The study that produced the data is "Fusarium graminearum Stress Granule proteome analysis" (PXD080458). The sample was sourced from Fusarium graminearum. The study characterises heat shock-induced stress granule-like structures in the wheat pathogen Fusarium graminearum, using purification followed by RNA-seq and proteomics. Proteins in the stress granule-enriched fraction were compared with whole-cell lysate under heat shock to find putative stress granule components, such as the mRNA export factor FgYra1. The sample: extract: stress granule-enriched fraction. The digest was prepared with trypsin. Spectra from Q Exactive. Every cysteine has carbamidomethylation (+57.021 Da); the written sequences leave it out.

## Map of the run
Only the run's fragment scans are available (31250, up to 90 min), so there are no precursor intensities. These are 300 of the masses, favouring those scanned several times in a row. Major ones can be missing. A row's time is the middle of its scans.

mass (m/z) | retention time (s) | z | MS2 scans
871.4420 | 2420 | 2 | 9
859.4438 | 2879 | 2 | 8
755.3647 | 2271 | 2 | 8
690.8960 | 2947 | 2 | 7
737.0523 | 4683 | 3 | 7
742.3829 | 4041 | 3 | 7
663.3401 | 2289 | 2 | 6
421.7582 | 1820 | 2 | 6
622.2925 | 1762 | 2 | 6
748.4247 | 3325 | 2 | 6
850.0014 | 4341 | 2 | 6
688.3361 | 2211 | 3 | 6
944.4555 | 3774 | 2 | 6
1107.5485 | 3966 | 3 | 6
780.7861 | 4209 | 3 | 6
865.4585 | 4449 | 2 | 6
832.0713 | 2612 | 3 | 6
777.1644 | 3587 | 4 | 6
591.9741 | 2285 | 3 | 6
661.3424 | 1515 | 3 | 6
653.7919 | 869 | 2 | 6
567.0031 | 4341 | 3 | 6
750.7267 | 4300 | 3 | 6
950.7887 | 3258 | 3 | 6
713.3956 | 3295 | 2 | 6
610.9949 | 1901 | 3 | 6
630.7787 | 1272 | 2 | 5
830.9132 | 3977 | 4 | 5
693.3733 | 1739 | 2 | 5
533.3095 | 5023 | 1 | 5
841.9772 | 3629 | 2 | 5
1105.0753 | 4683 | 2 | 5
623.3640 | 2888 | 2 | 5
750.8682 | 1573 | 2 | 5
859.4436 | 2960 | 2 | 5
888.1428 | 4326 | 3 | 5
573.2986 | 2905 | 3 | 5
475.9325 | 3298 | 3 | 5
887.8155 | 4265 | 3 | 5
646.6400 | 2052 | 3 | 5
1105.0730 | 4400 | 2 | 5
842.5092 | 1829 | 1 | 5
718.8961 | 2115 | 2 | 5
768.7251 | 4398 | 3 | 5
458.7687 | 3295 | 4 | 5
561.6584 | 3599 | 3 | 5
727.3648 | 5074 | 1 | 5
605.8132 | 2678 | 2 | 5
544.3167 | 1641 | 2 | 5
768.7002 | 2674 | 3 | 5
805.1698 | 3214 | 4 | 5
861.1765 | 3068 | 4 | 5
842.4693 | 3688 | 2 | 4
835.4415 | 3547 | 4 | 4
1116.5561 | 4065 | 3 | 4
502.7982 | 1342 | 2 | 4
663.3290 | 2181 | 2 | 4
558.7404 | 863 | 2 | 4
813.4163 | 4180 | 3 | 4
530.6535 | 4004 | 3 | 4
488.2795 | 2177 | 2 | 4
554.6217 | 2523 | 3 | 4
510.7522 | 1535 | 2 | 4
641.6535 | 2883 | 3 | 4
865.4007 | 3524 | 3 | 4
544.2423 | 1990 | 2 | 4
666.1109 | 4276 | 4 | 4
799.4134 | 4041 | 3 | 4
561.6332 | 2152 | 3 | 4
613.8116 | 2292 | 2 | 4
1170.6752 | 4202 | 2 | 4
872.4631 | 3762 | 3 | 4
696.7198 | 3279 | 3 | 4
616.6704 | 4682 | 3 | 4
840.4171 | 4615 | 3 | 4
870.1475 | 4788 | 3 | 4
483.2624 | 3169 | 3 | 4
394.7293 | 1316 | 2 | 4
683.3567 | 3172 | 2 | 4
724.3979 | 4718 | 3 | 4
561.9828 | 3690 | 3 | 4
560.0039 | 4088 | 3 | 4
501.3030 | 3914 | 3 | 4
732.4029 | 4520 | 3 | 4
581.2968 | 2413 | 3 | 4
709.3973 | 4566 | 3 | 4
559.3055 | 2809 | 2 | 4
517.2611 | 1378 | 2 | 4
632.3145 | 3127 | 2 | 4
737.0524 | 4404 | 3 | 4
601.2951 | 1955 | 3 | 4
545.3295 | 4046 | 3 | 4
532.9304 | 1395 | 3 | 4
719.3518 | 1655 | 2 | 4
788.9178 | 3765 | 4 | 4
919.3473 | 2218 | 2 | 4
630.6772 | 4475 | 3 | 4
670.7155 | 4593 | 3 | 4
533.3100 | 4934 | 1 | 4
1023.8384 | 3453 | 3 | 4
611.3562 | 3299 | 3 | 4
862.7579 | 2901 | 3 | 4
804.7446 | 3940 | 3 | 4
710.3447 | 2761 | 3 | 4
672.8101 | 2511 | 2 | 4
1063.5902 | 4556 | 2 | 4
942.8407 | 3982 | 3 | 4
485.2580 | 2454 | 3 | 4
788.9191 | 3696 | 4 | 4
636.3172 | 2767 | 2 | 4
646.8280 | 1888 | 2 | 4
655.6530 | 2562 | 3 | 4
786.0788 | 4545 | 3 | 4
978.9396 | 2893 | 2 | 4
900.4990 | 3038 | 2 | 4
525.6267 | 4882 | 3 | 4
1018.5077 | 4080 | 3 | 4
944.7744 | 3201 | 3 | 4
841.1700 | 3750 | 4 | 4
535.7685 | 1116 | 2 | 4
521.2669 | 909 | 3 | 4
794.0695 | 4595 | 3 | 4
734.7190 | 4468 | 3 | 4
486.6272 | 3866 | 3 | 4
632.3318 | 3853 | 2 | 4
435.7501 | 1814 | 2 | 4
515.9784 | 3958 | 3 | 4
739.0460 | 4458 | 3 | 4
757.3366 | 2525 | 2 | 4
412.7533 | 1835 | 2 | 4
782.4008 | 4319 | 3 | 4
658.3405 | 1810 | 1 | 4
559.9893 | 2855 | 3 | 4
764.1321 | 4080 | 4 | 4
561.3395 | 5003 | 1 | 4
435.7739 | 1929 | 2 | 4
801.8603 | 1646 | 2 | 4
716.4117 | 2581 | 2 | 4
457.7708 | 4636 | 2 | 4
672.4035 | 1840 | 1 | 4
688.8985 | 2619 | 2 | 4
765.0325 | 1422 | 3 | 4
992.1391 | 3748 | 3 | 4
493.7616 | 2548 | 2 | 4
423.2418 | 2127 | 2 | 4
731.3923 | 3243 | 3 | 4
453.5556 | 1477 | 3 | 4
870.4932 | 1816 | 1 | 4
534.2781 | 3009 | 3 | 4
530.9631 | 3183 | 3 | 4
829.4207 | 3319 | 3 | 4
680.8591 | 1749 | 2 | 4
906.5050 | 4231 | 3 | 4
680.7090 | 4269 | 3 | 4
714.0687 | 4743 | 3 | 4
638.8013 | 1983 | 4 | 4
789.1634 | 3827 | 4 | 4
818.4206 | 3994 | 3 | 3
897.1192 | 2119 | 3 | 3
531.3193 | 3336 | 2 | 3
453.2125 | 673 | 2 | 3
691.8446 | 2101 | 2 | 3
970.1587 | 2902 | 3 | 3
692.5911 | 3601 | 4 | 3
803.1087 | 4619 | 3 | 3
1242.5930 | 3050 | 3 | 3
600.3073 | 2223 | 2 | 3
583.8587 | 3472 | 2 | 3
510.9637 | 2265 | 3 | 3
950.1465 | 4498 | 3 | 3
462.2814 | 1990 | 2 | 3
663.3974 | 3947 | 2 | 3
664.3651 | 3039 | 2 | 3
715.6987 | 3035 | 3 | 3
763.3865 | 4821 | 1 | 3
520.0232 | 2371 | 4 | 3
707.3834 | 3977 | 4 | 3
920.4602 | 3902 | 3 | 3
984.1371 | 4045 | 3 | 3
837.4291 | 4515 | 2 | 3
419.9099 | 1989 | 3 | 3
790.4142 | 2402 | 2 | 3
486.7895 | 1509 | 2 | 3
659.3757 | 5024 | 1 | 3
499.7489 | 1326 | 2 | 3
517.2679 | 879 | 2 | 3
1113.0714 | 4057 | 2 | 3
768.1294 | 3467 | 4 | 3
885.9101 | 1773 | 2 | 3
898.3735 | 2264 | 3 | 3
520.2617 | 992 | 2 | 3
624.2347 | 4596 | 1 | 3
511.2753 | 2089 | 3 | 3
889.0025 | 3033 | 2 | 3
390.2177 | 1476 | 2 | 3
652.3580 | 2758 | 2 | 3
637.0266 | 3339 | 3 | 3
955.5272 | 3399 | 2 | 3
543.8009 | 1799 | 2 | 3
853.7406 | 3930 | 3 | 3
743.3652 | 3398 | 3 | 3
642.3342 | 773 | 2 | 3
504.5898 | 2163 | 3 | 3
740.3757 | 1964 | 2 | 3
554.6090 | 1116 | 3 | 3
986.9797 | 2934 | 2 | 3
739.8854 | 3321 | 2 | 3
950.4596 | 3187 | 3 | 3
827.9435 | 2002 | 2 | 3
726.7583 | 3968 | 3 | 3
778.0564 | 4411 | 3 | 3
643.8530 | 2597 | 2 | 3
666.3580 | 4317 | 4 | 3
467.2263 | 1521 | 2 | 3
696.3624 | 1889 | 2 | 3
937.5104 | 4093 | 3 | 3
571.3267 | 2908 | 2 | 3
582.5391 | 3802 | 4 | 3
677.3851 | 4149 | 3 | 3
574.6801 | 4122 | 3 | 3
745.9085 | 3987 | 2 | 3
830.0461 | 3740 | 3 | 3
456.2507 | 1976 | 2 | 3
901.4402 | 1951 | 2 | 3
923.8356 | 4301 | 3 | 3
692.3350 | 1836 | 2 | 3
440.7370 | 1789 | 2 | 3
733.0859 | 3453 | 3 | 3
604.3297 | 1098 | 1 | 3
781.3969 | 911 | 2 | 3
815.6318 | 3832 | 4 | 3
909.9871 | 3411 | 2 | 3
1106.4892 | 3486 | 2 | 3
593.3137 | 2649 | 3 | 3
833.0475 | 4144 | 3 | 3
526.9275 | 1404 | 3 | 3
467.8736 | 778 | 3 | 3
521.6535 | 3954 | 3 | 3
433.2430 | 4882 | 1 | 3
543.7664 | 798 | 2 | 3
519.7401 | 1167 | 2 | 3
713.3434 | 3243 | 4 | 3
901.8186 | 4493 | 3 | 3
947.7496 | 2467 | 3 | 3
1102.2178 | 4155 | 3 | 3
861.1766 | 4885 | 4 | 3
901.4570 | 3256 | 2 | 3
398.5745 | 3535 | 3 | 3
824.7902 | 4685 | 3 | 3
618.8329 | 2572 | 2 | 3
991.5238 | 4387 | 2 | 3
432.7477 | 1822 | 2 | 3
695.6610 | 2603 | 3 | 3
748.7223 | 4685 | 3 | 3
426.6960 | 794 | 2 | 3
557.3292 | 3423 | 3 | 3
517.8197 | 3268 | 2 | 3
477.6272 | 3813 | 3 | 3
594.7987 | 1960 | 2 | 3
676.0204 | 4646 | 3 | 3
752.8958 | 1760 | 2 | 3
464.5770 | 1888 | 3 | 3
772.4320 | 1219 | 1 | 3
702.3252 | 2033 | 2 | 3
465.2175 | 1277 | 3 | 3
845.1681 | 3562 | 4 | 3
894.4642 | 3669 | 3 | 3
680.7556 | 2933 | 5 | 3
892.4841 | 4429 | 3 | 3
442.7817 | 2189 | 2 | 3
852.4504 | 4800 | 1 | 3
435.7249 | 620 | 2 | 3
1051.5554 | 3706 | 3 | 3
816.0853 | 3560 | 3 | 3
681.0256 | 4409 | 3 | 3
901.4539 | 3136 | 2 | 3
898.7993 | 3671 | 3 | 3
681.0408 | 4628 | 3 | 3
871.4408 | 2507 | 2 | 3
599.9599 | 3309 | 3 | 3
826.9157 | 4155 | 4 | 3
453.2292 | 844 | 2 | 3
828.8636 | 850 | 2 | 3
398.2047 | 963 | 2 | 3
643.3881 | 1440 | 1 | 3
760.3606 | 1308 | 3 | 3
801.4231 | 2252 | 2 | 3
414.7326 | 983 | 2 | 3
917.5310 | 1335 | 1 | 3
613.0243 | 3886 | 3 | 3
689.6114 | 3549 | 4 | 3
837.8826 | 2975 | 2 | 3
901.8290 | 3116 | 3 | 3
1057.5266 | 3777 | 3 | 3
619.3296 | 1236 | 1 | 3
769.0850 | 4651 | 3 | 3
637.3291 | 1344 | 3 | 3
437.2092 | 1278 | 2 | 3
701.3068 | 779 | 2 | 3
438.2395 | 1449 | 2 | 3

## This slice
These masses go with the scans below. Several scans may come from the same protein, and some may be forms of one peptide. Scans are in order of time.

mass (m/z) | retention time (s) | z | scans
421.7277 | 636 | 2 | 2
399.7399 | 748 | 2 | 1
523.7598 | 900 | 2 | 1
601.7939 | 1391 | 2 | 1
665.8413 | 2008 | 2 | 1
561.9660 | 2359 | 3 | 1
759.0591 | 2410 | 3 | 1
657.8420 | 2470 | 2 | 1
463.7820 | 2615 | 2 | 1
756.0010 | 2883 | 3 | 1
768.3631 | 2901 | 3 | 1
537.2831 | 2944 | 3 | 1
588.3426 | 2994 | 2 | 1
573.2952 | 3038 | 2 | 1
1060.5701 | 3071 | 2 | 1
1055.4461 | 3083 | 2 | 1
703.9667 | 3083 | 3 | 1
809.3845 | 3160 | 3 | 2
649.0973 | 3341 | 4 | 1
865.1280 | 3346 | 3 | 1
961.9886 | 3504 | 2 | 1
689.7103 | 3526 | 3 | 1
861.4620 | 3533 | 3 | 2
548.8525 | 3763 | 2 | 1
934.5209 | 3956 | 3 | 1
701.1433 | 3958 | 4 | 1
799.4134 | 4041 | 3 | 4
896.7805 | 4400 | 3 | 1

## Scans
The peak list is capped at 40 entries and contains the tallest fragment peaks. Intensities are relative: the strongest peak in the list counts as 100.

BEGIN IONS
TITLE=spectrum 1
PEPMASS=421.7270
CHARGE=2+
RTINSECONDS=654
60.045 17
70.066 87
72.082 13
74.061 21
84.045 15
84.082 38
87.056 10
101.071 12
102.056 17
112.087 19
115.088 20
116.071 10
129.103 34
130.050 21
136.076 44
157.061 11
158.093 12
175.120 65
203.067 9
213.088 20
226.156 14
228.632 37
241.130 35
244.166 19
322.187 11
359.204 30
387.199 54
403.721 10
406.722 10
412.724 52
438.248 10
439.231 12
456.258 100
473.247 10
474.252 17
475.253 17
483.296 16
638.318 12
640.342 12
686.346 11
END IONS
Peak assignments:
ion	m/z
y1+	175.12
y3+	359.20
y4+	456.26
y4++	228.63
b1+	130.05
b3+	387.20
y1-NH3+	158.09
y4-H2O+	438.25
y4-NH3+	439.23
b2-H2O+	213.09
a1+	102.06
prec-H2O++	412.72
imm. S	60.05
imm. P	70.07
imm. T	74.06
imm. R-NH3	112.09
Putative peptide: [Acetyl]-STRPPSR
Certainty: low
From: Phospholipid/glycerol acyltransferase domain-containing protein (FUG_LOCUS55376, A0A2H3GVS6, Gibberella zeae), if the peptide is right

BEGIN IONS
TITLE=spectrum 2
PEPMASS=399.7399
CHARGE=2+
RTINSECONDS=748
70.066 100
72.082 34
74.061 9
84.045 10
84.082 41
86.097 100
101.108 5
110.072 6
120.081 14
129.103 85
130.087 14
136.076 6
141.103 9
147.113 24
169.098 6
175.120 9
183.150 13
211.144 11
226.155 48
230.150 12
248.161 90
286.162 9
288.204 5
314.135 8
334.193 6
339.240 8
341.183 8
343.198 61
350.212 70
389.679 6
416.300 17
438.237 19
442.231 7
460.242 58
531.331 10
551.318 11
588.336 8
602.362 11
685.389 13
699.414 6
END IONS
Peak assignments:
ion	m/z
y1+	147.11
y2+	248.16
y4+	460.24
y5+	588.34
y6+	685.39
y6++	343.20
b2+	211.14
b3+	339.24
b5+	551.32
y1-H2O+	129.10
y1-NH3+	130.09
y2-H2O+	230.15
y4-H2O+	442.23
y5-NH3++	286.16
y6-H2O++	334.19
a2+	183.15
PK internal	226.16
PDT internal	314.14
KPD internal	341.18
PKPD internal	438.24
imm. P	70.07
imm. T	74.06
imm. K-NH3	84.08
imm. L/I	86.10
imm. K	101.11
Putative peptide: LPKPDTK
Certainty: very high
From: 5'-hydroxyaverantin dehydrogenase (FUG_LOCUS18869, A0A2H3GTN4, Gibberella zeae)

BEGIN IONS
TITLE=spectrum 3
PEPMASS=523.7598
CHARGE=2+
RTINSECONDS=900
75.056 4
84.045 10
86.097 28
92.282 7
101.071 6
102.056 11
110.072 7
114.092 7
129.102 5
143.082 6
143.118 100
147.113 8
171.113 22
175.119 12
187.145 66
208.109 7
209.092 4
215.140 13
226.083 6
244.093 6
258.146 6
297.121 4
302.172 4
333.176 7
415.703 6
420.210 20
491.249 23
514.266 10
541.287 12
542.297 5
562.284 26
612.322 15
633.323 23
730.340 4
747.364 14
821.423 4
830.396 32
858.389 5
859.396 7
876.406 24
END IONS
Peak assignments:
ion	m/z
y1+	147.11
y3+	333.18
y4+	420.21
y5+	491.25
y6+	562.28
y7+	633.32
y8+	747.36
y9+	876.41
b2+	171.11
y1-H2O+	129.10
y2-H2O+	258.15
y8-NH3+	730.34
y9-H2O+	858.39
a2+	143.12
AA internal	143.08
EN-H2O internal	226.08
EN internal	244.09
imm. E-H2O	84.05
imm. L/I	86.10
imm. E	102.06
Putative peptide: GIENAAASGEK
Certainty: very high
From: SGNH hydrolase-type esterase domain-containing protein (MDCFG202_LOCUS202115, A0A9N8NJ84, Gibberella zeae)

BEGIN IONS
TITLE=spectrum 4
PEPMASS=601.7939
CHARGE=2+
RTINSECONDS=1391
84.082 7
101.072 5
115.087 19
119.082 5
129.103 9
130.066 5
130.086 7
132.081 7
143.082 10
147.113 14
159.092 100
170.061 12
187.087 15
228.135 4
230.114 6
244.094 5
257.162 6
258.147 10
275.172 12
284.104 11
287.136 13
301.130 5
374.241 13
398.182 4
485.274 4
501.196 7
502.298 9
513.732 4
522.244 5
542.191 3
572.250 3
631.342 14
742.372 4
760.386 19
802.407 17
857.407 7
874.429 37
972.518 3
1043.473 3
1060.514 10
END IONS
Peak assignments:
ion	m/z
y1+	147.11
y2+	275.17
y3+	374.24
y4+	502.30
y5+	631.34
y6+	760.39
y7+	874.43
y8+	1060.51
b2+	143.08
b5+	572.25
y1-H2O+	129.10
y1-NH3+	130.09
y2-H2O+	257.16
y2-NH3+	258.15
y4-NH3+	485.27
y6-H2O+	742.37
y7-NH3+	857.41
y8-NH3+	1043.47
y8-NH3++	522.24
a2+	115.09
QV internal	228.14
NE internal	244.09
WN internal	301.13
NEEQ internal	501.20
imm. K-NH3	84.08
imm. Q	101.07
imm. W	159.09
Putative peptide: AAWNEEQVQK
Certainty: very high
From: SGNH hydrolase-type esterase domain-containing protein (MDCFG202_LOCUS202115, A0A9N8NJ84, Gibberella zeae)

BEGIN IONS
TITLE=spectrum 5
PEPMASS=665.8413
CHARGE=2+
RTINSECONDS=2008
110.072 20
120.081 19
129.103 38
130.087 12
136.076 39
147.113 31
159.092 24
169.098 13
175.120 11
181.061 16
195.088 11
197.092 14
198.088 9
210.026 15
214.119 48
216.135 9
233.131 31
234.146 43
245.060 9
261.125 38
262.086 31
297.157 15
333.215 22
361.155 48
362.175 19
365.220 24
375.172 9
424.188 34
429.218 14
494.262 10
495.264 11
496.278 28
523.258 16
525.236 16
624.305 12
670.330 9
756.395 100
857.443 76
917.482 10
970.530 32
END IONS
Peak assignments:
ion	m/z
y1+	147.11
y2+	234.15
y3+	333.22
y4+	496.28
y6+	756.40
y7+	857.44
y8+	970.53
b2+	214.12
b3+	361.16
y1-H2O+	129.10
y1-NH3+	130.09
y2-H2O+	216.14
b2-NH3+	197.09
b3-CH4SO+	297.16
M[Oxidation]I-CO internal	233.13
M[Oxidation]I internal	261.13
NM[Oxidation] internal	262.09
M[Oxidation]IT internal	362.18
NM[Oxidation]I internal	375.17
PYY internal	424.19
PYYV internal	523.26
TPYY internal	525.24
imm. Y	136.08
Putative peptide: VNM[Oxidation]ITPYYVSK
Certainty: very high
From: 5'-hydroxyaverantin dehydrogenase (FUG_LOCUS18869, A0A2H3GTN4, Gibberella zeae)

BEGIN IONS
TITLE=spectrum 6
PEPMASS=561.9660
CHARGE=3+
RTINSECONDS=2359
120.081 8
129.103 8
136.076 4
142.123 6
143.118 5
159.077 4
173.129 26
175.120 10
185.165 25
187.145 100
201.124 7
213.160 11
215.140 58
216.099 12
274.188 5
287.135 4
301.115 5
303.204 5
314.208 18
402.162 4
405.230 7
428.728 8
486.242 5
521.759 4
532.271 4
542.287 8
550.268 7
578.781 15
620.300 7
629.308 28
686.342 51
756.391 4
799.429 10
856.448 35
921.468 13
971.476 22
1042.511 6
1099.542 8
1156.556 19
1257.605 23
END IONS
Peak assignments:
ion	m/z
y1+	175.12
y2+	274.19
y3+	405.23
y4+	542.29
y6+	686.34
y7+	799.43
y8+	856.45
y8++	428.73
y9+	971.48
y9++	486.24
y10+	1042.51
y10++	521.76
y11+	1099.54
y11++	550.27
y12+	1156.56
y12++	578.78
y13+	1257.61
b2+	215.14
b3+	314.21
y13-H2O++	620.30
a2+	187.15
TG internal	159.08
IV-CO internal	185.17
IV internal	213.16
TGG internal	216.10
TGGA internal	287.14
GGAN[Deamidated] internal	301.12
Putative peptide: TIVITGGAN[Deamidated]GLGSHMVR
Certainty: very high
From: 5'-hydroxyaverantin dehydrogenase (FUG_LOCUS18869, A0A2H3GTN4, Gibberella zeae)

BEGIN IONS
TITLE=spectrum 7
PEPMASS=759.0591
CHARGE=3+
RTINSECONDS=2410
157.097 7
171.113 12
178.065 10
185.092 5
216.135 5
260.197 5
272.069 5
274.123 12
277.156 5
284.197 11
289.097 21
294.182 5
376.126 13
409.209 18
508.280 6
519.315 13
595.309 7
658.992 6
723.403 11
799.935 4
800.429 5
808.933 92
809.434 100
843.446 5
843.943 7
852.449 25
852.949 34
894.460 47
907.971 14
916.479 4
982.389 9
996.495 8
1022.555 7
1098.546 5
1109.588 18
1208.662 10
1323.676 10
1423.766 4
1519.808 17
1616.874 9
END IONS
Peak assignments:
ion	m/z
y2+	260.20
y5+	519.32
y8+	894.46
y9+	1022.56
y10+	1109.59
y11+	1208.66
y12+	1323.68
y14+	1519.81
y15++	808.93
y16++	852.45
y17++	916.48
y18++	996.50
b2+	171.11
b3+	284.20
y15-H2O++	799.94
y16-H2O++	843.45
y16-NH3++	843.94
y17-NH3++	907.97
SP-CO internal	157.10
SP internal	185.09
SK internal	216.14
IC internal	274.12
CQ internal	289.10
PPV internal	294.18
PPVD internal	409.21
PPVDV internal	508.28
PPVDVS internal	595.31
y15++ 13C	809.43
y16++ 13C	852.95
Putative peptide: GIICQSPPVDVSKPYDASTLK
Certainty: very high
From: 5'-hydroxyaverantin dehydrogenase (FUG_LOCUS18869, A0A2H3GTN4, Gibberella zeae)

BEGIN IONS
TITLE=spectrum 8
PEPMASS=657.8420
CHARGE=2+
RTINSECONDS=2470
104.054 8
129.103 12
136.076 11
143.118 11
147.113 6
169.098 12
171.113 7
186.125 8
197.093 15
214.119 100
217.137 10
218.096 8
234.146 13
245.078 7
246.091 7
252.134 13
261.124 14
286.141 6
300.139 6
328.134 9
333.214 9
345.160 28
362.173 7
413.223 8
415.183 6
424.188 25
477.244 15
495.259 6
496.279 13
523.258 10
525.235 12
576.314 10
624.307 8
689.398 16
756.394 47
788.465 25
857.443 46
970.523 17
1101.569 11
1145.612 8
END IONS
Relative to scan 5, this peptide measures about 16.00 Da lighter. The peaks in common include scan 5's b2+, y1+, y2+, y3+, y4+, y6+, y7+ and y8+. Moved by the same mass: scan 5's b3+ to 345.16.
Peak assignments:
ion	m/z
y1+	147.11
y2+	234.15
y3+	333.21
y4+	496.28
y6+	756.39
y7+	857.44
y8+	970.52
y9+	1101.57
b2+	214.12
b3+	345.16
y1-H2O+	129.10
b2-NH3+	197.09
b3-NH3+	328.13
a2+	186.13
NM-CO internal	218.10
NM internal	246.09
PY internal	261.12
TPY internal	362.17
PYY internal	424.19
PYYV internal	523.26
TPYY internal	525.24
imm. M	104.05
imm. Y	136.08
Putative peptide: VNMITPYYVSK
Certainty: very high
From: 5'-hydroxyaverantin dehydrogenase (FUG_LOCUS18869, A0A2H3GTN4, Gibberella zeae)
Likely co-fragmented peptide: AVDEIVLVGGSTR/2 at m/z 658.36, with b2+ 171.11, b3+ 286.14, b4+ 415.18, y5+ 477.24, y6+ 576.31, y7+ 689.40, y8+ 788.47

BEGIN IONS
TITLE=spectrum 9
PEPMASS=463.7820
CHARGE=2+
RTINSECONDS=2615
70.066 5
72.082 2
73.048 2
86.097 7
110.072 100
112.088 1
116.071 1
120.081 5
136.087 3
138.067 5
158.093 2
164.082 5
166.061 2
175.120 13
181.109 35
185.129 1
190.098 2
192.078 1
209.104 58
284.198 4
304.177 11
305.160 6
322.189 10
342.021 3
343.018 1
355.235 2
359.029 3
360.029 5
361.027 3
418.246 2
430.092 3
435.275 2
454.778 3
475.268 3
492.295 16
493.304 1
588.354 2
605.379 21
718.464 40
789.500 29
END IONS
Peak assignments:
ion	m/z
y1+	175.12
y6+	718.46
y7+	789.50
b2+	209.10
b3+	322.19
b4+	435.28
b5+	492.30
b6+	605.38
y1-NH3+	158.09
y2-NH3+	305.16
y3-NH3+	418.25
y4-NH3+	475.27
y5-NH3+	588.35
b3-H2O+	304.18
a2+	181.11
prec-H2O++	454.78
AI internal	185.13
ILG internal	284.20
AILG internal	355.24
imm. L/I	86.10
imm. H	110.07
imm. R-NH3	112.09
imm. F	120.08
Putative peptide: HAILGLFR
Certainty: very high
From: 5'-hydroxyaverantin dehydrogenase (FUG_LOCUS18869, A0A2H3GTN4, Gibberella zeae)

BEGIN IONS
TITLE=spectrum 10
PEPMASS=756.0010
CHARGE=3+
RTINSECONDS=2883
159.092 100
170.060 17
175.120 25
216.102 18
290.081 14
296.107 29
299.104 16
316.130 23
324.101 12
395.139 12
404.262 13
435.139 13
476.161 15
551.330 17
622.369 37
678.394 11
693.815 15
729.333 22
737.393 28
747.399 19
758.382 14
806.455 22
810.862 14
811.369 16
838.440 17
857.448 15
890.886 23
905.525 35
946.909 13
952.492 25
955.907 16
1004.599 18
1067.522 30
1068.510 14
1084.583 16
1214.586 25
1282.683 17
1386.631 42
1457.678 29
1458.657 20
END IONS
Peak assignments:
ion	m/z
y1+	175.12
y3+	404.26
y4+	551.33
y5+	622.37
y6+	737.39
y7+	838.44
y8+	952.49
y9+	1067.52
y10+	1214.59
y12+	1386.63
y12++	693.82
y13+	1457.68
y13++	729.33
y14++	810.86
y15++	890.89
y16-NH3++	946.91
EC internal	290.08
CY-CO internal	296.11
WE internal	316.13
CY internal	324.10
CYA internal	395.14
WEC internal	476.16
imm. W	159.09
y14++ 13C	811.37
Putative peptide: AVWECYAGDFDNTDAFTKR
Certainty: very high
From: 5'-hydroxyaverantin dehydrogenase (FUG_LOCUS18869, A0A2H3GTN4, Gibberella zeae)

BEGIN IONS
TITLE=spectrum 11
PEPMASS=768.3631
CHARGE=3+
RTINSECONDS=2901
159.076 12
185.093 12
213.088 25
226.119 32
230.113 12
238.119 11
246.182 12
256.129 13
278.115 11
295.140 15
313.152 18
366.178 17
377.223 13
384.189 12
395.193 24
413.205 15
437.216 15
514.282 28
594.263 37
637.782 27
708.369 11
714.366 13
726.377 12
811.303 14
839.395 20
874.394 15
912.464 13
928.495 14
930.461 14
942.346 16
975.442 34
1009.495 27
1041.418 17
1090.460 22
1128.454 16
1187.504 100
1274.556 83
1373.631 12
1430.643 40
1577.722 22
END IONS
Peak assignments:
ion	m/z
y2+	246.18
y3+	377.22
y4+	514.28
y6+	714.37
y7+	874.39
y8+	975.44
y9+	1090.46
y10++	594.26
y11+	1274.56
y11++	637.78
y12+	1373.63
y13+	1430.64
y14+	1577.72
b3+	226.12
b4+	313.15
b5+	384.19
b9+	726.38
b11+	930.46
b4-H2O+	295.14
b5-H2O+	366.18
b6-H2O+	437.22
b9-H2O+	708.37
b11-H2O+	912.46
AS internal	159.08
SP internal	185.09
PD internal	213.09
ASA internal	230.11
PAS-H2O internal	238.12
PAS internal	256.13
Putative peptide: GPASAAASLFGVSPDTCAEHMVK
Certainty: very high
From: SGNH hydrolase-type esterase domain-containing protein (MDCFG202_LOCUS202115, A0A9N8NJ84, Gibberella zeae)

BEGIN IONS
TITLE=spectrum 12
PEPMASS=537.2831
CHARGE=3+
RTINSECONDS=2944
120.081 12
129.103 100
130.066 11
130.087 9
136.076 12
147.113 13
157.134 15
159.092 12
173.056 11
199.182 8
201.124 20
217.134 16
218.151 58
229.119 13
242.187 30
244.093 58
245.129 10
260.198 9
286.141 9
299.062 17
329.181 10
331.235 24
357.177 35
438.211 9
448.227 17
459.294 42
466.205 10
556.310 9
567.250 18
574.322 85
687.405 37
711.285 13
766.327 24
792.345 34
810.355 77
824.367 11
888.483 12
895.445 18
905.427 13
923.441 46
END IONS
Peak assignments:
ion	m/z
y2+	218.15
y3+	331.24
y5+	459.29
y6+	574.32
y7+	687.41
b4+	466.21
b5+	567.25
b7+	810.36
b8+	923.44
y2-NH3+	201.12
y6-H2O+	556.31
b7-H2O+	792.35
b8-H2O+	905.43
a4+	438.21
a8+	895.45
DG internal	173.06
ID internal	229.12
LK internal	242.19
DGA internal	244.09
IDG internal	286.14
IDGA internal	357.18
imm. W	159.09
Putative peptide: VNDHTWGIIDGALKA
Certainty: very high
From: SGNH hydrolase-type esterase domain-containing protein (MDCFG202_LOCUS202115, A0A9N8NJ84, Gibberella zeae)

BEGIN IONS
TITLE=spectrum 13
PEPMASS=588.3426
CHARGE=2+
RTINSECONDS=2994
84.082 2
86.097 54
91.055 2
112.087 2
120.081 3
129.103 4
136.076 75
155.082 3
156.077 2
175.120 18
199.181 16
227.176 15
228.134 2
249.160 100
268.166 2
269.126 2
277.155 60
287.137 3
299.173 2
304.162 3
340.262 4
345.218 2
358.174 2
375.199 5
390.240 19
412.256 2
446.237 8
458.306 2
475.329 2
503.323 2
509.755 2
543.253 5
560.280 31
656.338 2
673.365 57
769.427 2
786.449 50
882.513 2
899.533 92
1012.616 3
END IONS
Peak assignments:
ion	m/z
y1+	175.12
y2+	304.16
y3+	375.20
y4+	446.24
y5+	560.28
y6+	673.37
y7+	786.45
y8+	899.53
y9+	1012.62
b2+	277.16
b3+	390.24
b4+	503.32
y2-NH3+	287.14
y3-NH3+	358.17
y5-NH3+	543.25
y6-NH3+	656.34
y7-NH3+	769.43
y8-NH3+	882.51
a2+	249.16
a4+	475.33
IL-CO internal	199.18
IL internal	227.18
LN internal	228.13
LNA internal	299.17
ILL internal	340.26
LLNA internal	412.26
imm. L/I	86.10
imm. R-NH3	112.09
imm. Y	136.08
Putative peptide: YILLLNAAER
Certainty: very high
From: 5'-hydroxyaverantin dehydrogenase (FUG_LOCUS18869, A0A2H3GTN4, Gibberella zeae)

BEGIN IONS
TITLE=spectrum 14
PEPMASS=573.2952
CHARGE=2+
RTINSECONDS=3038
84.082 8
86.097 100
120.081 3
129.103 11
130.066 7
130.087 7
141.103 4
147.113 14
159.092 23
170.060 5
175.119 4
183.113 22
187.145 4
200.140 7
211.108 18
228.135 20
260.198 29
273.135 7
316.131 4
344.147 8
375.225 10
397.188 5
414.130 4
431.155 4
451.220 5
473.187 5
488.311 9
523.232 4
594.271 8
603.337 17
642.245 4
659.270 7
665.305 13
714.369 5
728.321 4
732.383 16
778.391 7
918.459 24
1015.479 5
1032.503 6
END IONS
Peak assignments:
ion	m/z
y1+	147.11
y2+	260.20
y3+	375.23
y4+	488.31
y5+	603.34
y6+	732.38
y7+	918.46
y8+	1032.50
b2+	228.14
y1-H2O+	129.10
y1-NH3+	130.09
y6-H2O+	714.37
y7-NH3++	451.22
y8-NH3+	1015.48
b2-NH3+	211.11
b3-NH3+	397.19
a2+	200.14
WE internal	316.13
DLD internal	344.15
WED internal	431.16
EDLD internal	473.19
imm. K-NH3	84.08
imm. L/I	86.10
imm. W	159.09
Putative peptide: LNWEDLDLK
Certainty: very high
From: SGNH hydrolase-type esterase domain-containing protein (MDCFG202_LOCUS202115, A0A9N8NJ84, Gibberella zeae)

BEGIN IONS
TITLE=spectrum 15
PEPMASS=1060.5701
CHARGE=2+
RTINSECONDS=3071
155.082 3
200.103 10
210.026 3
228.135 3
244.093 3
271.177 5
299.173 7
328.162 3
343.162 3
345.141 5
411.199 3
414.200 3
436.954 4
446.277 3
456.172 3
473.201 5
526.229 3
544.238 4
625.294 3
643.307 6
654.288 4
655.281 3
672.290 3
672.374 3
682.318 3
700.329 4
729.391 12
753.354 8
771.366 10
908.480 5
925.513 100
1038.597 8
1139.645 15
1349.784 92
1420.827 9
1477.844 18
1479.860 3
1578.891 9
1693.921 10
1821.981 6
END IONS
Peak assignments: nothing assigned
Putative peptide: ANAVAQTLTDGGEKVYRIGR at M+1
Certainty: low
From: ATP-grasp domain-containing protein (FUG_LOCUS477639, A0A2H3H0R5, Gibberella zeae), if the peptide is right

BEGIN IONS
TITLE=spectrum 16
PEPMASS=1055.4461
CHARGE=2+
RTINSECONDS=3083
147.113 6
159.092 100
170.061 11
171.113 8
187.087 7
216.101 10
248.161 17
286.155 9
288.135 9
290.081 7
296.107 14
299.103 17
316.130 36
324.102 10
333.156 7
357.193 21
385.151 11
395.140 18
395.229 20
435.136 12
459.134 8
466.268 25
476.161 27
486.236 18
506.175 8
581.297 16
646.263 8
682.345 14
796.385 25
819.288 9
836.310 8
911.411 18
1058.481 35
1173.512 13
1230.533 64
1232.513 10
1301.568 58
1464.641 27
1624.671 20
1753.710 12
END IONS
Relative to scan 10, this peptide measures about 156.10 Da lighter. Moved by the same mass: scan 10's y3+ to 248.16 (y2+ here), y4+ to 395.23 (y3+ here), y5+ to 466.27 (y4+ here), y6+ to 581.30 (y5+ here), y7+ to 682.35 (y6+ here).
Peak assignments:
ion	m/z
y1+	147.11
y2+	248.16
y3+	395.23
y4+	466.27
y5+	581.30
y6+	682.35
y7+	796.39
y8+	911.41
y9+	1058.48
y10+	1173.51
y11+	1230.53
y12+	1301.57
y13+	1464.64
y14+	1624.67
y15+	1753.71
b2+	171.11
b3+	357.19
b4+	486.24
b5+	646.26
VW internal	286.16
WE-CO internal	288.14
EC internal	290.08
CY-CO internal	296.11
WE internal	316.13
CY internal	324.10
CYA internal	395.14
WEC internal	476.16
imm. W	159.09
Putative peptide: AVWECYAGDFDNTDAFTK
Certainty: very high
From: 5'-hydroxyaverantin dehydrogenase (FUG_LOCUS18869, A0A2H3GTN4, Gibberella zeae)

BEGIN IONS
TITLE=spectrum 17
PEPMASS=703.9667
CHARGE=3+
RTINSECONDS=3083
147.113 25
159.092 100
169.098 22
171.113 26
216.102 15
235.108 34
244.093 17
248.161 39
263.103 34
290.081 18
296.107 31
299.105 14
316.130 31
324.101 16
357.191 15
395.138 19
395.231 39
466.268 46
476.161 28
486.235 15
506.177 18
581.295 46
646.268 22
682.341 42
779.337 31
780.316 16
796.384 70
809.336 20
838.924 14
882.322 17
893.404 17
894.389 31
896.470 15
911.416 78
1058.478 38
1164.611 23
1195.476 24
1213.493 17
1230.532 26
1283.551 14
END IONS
Same neutral mass as scan 16, in a different charge state and at about the same time. Shared peaks include scan 16's y3+, y4+, y5+, y6+, y7+, y8+, y9+ and y11+.
Peak assignments:
ion	m/z
y1+	147.11
y2+	248.16
y3+	395.23
y4+	466.27
y5+	581.30
y6+	682.34
y7+	796.38
y8+	911.42
y9+	1058.48
y11+	1230.53
b2+	171.11
b3+	357.19
b4+	486.24
b5+	646.27
b6+	809.34
y8-H2O+	893.40
y8-NH3+	894.39
y11-NH3+	1213.49
y12-H2O+	1283.55
YA internal	235.11
AGD internal	244.09
DF internal	263.10
EC internal	290.08
CY-CO internal	296.11
WE internal	316.13
CY internal	324.10
CYA internal	395.14
WEC internal	476.16
imm. W	159.09
Putative peptide: AVWECYAGDFDNTDAFTK
Certainty: very high
From: 5'-hydroxyaverantin dehydrogenase (FUG_LOCUS18869, A0A2H3GTN4, Gibberella zeae)

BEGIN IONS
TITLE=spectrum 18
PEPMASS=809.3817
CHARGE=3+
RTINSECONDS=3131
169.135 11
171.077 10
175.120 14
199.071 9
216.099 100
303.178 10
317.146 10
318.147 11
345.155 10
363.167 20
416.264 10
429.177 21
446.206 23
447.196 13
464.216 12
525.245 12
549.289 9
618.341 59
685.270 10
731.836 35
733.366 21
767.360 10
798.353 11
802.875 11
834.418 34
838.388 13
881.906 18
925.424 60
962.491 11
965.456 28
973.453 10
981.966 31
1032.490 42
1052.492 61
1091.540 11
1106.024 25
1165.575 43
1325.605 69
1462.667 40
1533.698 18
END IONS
Peak assignments:
ion	m/z
y1+	175.12
y2+	303.18
y3+	416.26
y5+	618.34
y6+	733.37
y7+	834.42
y8+	965.46
y9+	1052.49
y10+	1165.58
y11+	1325.61
y12+	1462.67
y12++	731.84
y13+	1533.70
y13++	767.36
y14++	802.88
y15++	838.39
y16++	881.91
y17++	925.42
y18++	981.97
y19++	1032.49
y20++	1106.02
b2+	216.10
b3+	363.17
b4+	464.22
y18-NH3++	973.45
b2-NH3+	199.07
b3-H2O+	345.16
b4-H2O+	446.21
SSAA internal	317.15
Putative peptide: TNFTISSAAAHCLSMTDAMIQR
Certainty: very high
From: SGNH hydrolase-type esterase domain-containing protein (MDCFG202_LOCUS202115, A0A9N8NJ84, Gibberella zeae)

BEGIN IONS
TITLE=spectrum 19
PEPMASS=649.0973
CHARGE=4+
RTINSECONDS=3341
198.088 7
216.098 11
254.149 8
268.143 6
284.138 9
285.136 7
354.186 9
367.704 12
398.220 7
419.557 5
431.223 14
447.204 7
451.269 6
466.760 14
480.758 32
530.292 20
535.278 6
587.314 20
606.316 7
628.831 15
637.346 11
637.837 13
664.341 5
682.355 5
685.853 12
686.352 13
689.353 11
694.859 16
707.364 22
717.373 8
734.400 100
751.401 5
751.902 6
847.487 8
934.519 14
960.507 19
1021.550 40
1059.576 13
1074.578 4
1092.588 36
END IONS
Peak assignments:
ion	m/z
y3+	451.27
y4+	637.35
y5+	734.40
y5++	367.70
y6+	847.49
y7+	934.52
y8+	1021.55
y9+	1092.59
b2+	285.14
b3+	398.22
b4+	535.28
b4++	268.14
b5+	606.32
b6+	707.36
b6++	354.19
b8++	431.22
b9+	960.51
b9++	480.76
b10+	1059.58
b10++	530.29
b11++	587.31
b12++	637.84
b13++	694.86
b14++	751.40
y5-NH3+	717.37
y9-H2O+	1074.58
b6-H2O+	689.35
b12-H2O++	628.83
b13-H2O++	685.85
b13-NH3++	686.35
NT-H2O internal	198.09
NT internal	216.10
PGV internal	254.15
PW internal	284.14
PWY internal	447.20
b14++ 13C	751.90
Putative peptide: HFIHATPGVVNTNIASSLPWYLR
Certainty: very high
From: SGNH hydrolase-type esterase domain-containing protein (MDCFG202_LOCUS202115, A0A9N8NJ84, Gibberella zeae)

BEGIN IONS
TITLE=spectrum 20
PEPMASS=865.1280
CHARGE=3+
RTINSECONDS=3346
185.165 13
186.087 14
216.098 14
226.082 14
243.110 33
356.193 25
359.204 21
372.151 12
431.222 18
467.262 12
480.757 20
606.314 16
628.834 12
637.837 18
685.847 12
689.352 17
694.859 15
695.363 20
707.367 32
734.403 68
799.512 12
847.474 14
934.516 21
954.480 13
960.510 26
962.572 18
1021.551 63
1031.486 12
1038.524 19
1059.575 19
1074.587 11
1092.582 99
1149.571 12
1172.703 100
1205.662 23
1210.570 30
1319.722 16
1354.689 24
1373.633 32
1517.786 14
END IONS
Same neutral mass as scan 19, at another charge and at about the same time. The peaks in common include that scan's b10+, b12++, b13++, y5+, y6+, y7+, y8+ and y9+.
Peak assignments:
ion	m/z
y5+	734.40
y6+	847.47
y7+	934.52
y8+	1021.55
y9+	1092.58
y10+	1205.66
y11+	1319.72
b5+	606.31
b6+	707.37
b8++	431.22
b9+	960.51
b9++	480.76
b10+	1059.58
b12++	637.84
b13++	694.86
y9-H2O+	1074.59
y13-NH3+	1517.79
b6-H2O+	689.35
b12-H2O++	628.83
b13-H2O++	685.85
NT internal	216.10
PGVVN internal	467.26
b13++ 13C	695.36
Putative peptide: HFIHATPGVVNTNIASSLPWYLR
Certainty: very high
From: SGNH hydrolase-type esterase domain-containing protein (MDCFG202_LOCUS202115, A0A9N8NJ84, Gibberella zeae)

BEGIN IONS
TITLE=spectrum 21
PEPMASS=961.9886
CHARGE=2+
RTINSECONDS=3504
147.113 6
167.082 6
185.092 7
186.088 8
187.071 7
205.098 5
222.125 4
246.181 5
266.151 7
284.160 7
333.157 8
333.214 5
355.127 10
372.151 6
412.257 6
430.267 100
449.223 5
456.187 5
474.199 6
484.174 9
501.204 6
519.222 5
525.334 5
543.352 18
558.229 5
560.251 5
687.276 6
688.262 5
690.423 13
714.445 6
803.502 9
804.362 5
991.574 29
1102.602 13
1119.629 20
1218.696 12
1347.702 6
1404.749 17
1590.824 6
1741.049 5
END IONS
Peak assignments:
ion	m/z
y1+	147.11
y2+	246.18
y3+	333.21
y4+	430.27
y5+	543.35
y6+	690.42
y7+	803.50
y9+	991.57
y10+	1119.63
y11+	1218.70
y13+	1404.75
y15+	1590.82
b2+	205.10
b3+	333.16
b5+	519.22
b8+	804.36
y4-H2O+	412.26
y10-NH3+	1102.60
b6-H2O+	558.23
b7-H2O+	687.28
b7-NH3+	688.26
PS-H2O internal	167.08
PS internal	185.09
GQ internal	186.09
GE internal	187.07
PSV-H2O internal	266.15
PSV internal	284.16
GQGE internal	372.15
GMLF internal	449.22
Putative peptide: FGQGEGEVQGMLFLPSVK
Certainty: very high
From: Phospholipid/glycerol acyltransferase domain-containing protein (FUG_LOCUS55376, A0A2H3GVS6, Gibberella zeae)

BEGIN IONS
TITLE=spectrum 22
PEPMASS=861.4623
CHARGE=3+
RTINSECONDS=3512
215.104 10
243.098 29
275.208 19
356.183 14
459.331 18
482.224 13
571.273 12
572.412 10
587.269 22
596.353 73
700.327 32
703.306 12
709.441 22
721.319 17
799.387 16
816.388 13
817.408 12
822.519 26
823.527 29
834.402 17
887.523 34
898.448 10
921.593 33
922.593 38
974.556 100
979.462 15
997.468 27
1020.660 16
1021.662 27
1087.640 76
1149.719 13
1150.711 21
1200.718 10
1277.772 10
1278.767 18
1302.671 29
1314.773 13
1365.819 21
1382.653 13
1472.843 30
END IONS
Peak assignments: nothing assigned
Putative peptide: no peptide assigned

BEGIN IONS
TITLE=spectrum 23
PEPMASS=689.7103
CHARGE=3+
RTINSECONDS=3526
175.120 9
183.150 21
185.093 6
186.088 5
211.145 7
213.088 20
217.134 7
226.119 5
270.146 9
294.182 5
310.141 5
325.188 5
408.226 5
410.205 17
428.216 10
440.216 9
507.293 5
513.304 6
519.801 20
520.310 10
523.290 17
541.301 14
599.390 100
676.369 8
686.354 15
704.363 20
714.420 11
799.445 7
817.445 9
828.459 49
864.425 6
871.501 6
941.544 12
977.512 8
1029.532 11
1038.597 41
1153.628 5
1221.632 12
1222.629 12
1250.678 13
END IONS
Peak assignments:
ion	m/z
y1+	175.12
y5+	599.39
y6+	714.42
y7+	828.46
y8+	941.54
y9+	1038.60
y9++	519.80
y10+	1153.63
y11+	1250.68
b3+	270.15
b5+	428.22
b6+	541.30
b7+	704.36
b8+	817.45
b10+	1029.53
b5-H2O+	410.21
b6-H2O+	523.29
b7-H2O+	686.35
b8-H2O+	799.45
a6+	513.30
a7+	676.37
LP-CO internal	183.15
PD-CO internal	185.09
LP internal	211.15
PD internal	213.09
PDP internal	310.14
PIN internal	325.19
DPIN internal	440.22
Putative peptide: PATGTIYLPDPINDPTLIR
Certainty: very high
From: Phospholipid/glycerol acyltransferase domain-containing protein (FUG_LOCUS55376, A0A2H3GVS6, Gibberella zeae)

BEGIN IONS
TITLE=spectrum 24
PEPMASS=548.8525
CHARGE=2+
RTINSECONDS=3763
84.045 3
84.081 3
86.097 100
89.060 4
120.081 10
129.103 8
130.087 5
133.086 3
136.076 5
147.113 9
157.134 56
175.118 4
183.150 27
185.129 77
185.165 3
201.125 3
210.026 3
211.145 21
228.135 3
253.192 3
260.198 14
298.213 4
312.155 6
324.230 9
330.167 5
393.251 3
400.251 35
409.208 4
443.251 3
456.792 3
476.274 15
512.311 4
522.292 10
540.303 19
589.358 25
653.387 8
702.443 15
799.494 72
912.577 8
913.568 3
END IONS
Peak assignments:
ion	m/z
y1+	147.11
y2+	260.20
y4+	476.27
y5+	589.36
y6+	702.44
y7+	799.49
y7++	400.25
y8+	912.58
y8++	456.79
b2+	185.13
b3+	298.21
y1-H2O+	129.10
y1-NH3+	130.09
a2+	157.13
LP-CO internal	183.15
LS internal	201.13
LP internal	211.15
LSE-H2O internal	312.16
LLP internal	324.23
LSE internal	330.17
ILSE internal	443.25
PILSE internal	540.30
PILSEI internal	653.39
imm. E-H2O	84.05
imm. K-NH3	84.08
imm. L/I	86.10
Putative peptide: ALLPILSEIK
Certainty: very high
From: ATP-grasp domain-containing protein (FUG_LOCUS477639, A0A2H3H0R5, Gibberella zeae)

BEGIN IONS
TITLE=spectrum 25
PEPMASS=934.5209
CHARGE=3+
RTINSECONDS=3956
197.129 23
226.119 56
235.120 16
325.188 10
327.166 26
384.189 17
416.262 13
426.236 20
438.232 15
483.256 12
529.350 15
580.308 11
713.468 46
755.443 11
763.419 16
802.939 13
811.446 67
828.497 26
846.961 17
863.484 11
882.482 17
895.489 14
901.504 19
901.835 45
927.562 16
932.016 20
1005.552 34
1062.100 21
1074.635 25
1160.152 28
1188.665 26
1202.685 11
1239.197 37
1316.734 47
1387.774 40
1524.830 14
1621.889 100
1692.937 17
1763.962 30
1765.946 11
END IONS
Peak assignments:
ion	m/z
y3+	416.26
y4+	529.35
y6+	713.47
y7+	828.50
y8+	927.56
y9+	1074.64
y10+	1202.69
y11+	1316.73
y12+	1387.77
y13+	1524.83
y14+	1621.89
y14++	811.45
y15+	1692.94
y15++	846.96
y16+	1763.96
y16++	882.48
y17++	932.02
y18++	1005.55
y19++	1062.10
y21++	1160.15
y22++	1188.67
y23++	1239.20
y25+++	901.50
b2+	197.13
b3+	325.19
b4+	426.24
b5+	483.26
b6+	580.31
y14-NH3++	802.94
PQ internal	226.12
PH internal	235.12
PQT internal	327.17
PQTG internal	384.19
y25+++ 13C	901.84
Putative peptide: VPQTGPVLFVAAPHANQFVDAIILQR
Certainty: very high
From: Phospholipid/glycerol acyltransferase domain-containing protein (FUG_LOCUS55376, A0A2H3GVS6, Gibberella zeae)

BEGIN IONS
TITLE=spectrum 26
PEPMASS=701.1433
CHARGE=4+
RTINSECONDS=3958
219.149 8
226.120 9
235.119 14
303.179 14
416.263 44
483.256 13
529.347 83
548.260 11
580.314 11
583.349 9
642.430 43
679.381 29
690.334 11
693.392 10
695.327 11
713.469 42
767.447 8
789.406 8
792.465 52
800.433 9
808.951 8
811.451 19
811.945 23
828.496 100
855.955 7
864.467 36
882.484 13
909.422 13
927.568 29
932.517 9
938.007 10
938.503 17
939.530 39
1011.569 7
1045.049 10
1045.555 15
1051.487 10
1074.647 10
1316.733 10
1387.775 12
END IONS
Same neutral mass as scan 25, in a different charge state and at about the same time. Recurring here: that scan's y6+, y7+, y8+, y9+, y11+, y12+, y14++ and y16++.
Peak assignments:
ion	m/z
y2+	303.18
y3+	416.26
y4+	529.35
y5+	642.43
y6+	713.47
y7+	828.50
y8+	927.57
y9+	1074.65
y11+	1316.73
y12+	1387.78
y14++	811.45
y16++	882.48
b5+	483.26
b6+	580.31
b7+	679.38
b8+	792.47
b9+	939.53
b16++	800.43
b17++	864.47
b18++	938.01
b20++	1045.05
b17-NH3++	855.96
PQ internal	226.12
PH internal	235.12
PHANQ internal	548.26
PHANQF internal	695.33
b18++ 13C	938.50
b20++ 13C	1045.56
Putative peptide: VPQTGPVLFVAAPHANQFVDAIILQR
Certainty: very high
From: Phospholipid/glycerol acyltransferase domain-containing protein (FUG_LOCUS55376, A0A2H3GVS6, Gibberella zeae)

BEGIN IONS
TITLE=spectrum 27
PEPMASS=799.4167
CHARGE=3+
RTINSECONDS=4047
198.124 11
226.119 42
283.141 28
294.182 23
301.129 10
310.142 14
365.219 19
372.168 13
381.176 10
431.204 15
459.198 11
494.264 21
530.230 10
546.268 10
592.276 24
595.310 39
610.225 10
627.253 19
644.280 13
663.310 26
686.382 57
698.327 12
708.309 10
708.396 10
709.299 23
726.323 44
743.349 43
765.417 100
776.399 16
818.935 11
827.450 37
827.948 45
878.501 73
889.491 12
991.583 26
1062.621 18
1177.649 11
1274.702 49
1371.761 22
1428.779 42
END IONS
Peak assignments: nothing assigned
Putative peptide: no peptide assigned

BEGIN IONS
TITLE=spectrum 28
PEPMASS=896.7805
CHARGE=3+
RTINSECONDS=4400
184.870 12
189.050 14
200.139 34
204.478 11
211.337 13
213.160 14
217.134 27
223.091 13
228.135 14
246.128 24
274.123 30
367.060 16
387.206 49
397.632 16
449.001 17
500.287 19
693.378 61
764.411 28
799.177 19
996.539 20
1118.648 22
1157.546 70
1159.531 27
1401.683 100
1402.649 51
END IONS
Peak assignments:
ion	m/z
y10+	1157.55
b2+	274.12
b3+	387.21
b4+	500.29
b10-H2O+	996.54
a2+	246.13
Putative peptide: CLLLVGSLASLCPFPTQTMYAMSK
Certainty: low
From: 5'-hydroxyaverantin dehydrogenase (FUG_LOCUS18869, A0A2H3GTN4, Gibberella zeae), if the peptide is right

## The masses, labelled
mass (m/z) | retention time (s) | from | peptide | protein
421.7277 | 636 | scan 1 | [Acetyl]-STRPPSR (uncertain) | Phospholipid/glycerol acyltransferase domain-containing protein (A0A2H3GVS6), if the peptide is right
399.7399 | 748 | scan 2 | LPKPDTK | 5'-hydroxyaverantin dehydrogenase (A0A2H3GTN4)
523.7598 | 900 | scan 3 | GIENAAASGEK | SGNH hydrolase-type esterase domain-containing protein (A0A9N8NJ84)
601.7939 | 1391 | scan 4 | AAWNEEQVQK | SGNH hydrolase-type esterase domain-containing protein (A0A9N8NJ84)
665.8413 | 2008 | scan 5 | VNM[Oxidation]ITPYYVSK | 5'-hydroxyaverantin dehydrogenase (A0A2H3GTN4)
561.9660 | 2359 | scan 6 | TIVITGGAN[Deamidated]GLGSHMVR | 5'-hydroxyaverantin dehydrogenase (A0A2H3GTN4)
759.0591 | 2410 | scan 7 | GIICQSPPVDVSKPYDASTLK | 5'-hydroxyaverantin dehydrogenase (A0A2H3GTN4)
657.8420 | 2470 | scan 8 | VNMITPYYVSK | 5'-hydroxyaverantin dehydrogenase (A0A2H3GTN4)
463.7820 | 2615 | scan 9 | HAILGLFR | 5'-hydroxyaverantin dehydrogenase (A0A2H3GTN4)
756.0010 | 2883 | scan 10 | AVWECYAGDFDNTDAFTKR | 5'-hydroxyaverantin dehydrogenase (A0A2H3GTN4)
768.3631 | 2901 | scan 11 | GPASAAASLFGVSPDTCAEHMVK | SGNH hydrolase-type esterase domain-containing protein (A0A9N8NJ84)
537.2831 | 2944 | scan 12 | VNDHTWGIIDGALKA | SGNH hydrolase-type esterase domain-containing protein (A0A9N8NJ84)
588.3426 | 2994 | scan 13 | YILLLNAAER | 5'-hydroxyaverantin dehydrogenase (A0A2H3GTN4)
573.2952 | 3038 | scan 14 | LNWEDLDLK | SGNH hydrolase-type esterase domain-containing protein (A0A9N8NJ84)
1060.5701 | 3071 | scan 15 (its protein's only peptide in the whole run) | ANAVAQTLTDGGEKVYRIGR at M+1 (only a guess) | ATP-grasp domain-containing protein (A0A2H3H0R5), if the peptide is right (rests on one peptide)
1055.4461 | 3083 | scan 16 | AVWECYAGDFDNTDAFTK | 5'-hydroxyaverantin dehydrogenase (A0A2H3GTN4)
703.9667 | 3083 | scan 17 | AVWECYAGDFDNTDAFTK | 5'-hydroxyaverantin dehydrogenase (A0A2H3GTN4)
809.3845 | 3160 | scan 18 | TNFTISSAAAHCLSMTDAMIQR | SGNH hydrolase-type esterase domain-containing protein (A0A9N8NJ84)
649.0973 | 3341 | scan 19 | HFIHATPGVVNTNIASSLPWYLR | SGNH hydrolase-type esterase domain-containing protein (A0A9N8NJ84)
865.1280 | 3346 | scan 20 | HFIHATPGVVNTNIASSLPWYLR | SGNH hydrolase-type esterase domain-containing protein (A0A9N8NJ84)
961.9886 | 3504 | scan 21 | FGQGEGEVQGMLFLPSVK | Phospholipid/glycerol acyltransferase domain-containing protein (A0A2H3GVS6)
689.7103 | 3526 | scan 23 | PATGTIYLPDPINDPTLIR | Phospholipid/glycerol acyltransferase domain-containing protein (A0A2H3GVS6)
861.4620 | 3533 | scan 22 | unlabelled | -
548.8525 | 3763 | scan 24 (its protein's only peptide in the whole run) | ALLPILSEIK | ATP-grasp domain-containing protein (A0A2H3H0R5) (rests on one peptide)
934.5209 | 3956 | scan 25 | VPQTGPVLFVAAPHANQFVDAIILQR | Phospholipid/glycerol acyltransferase domain-containing protein (A0A2H3GVS6)
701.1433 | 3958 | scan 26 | VPQTGPVLFVAAPHANQFVDAIILQR | Phospholipid/glycerol acyltransferase domain-containing protein (A0A2H3GVS6)
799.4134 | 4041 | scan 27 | unlabelled | -
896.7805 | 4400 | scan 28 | CLLLVGSLASLCPFPTQTMYAMSK (uncertain) | 5'-hydroxyaverantin dehydrogenase (A0A2H3GTN4), if the peptide is right

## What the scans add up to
- Scans 2, 5, 6, 7, 8, 9, 10, 13, 16 and 17: 8 peptides of 5'-hydroxyaverantin dehydrogenase (FUG_LOCUS18869, A0A2H3GTN4, Gibberella zeae). These scans cover residues 9-29, 32-48, 140-146, 201-208, 221-231 and 308-336 of its 354 residues. Scan 28 may belong here too.
- Scans 3, 4, 11, 12, 14, 18, 19 and 20: 7 peptides of SGNH hydrolase-type esterase domain-containing protein (MDCFG202_LOCUS202115, A0A9N8NJ84, Gibberella zeae). These scans cover residues 371-401, 414-470 and 488-512 of its 512 residues.
- Scans 21, 23, 25 and 26: 3 peptides of Phospholipid/glycerol acyltransferase domain-containing protein (FUG_LOCUS55376, A0A2H3GVS6, Gibberella zeae). These scans cover residues 59-84, 128-146 and 152-169 of its 769 residues. Scan 1 may belong here too.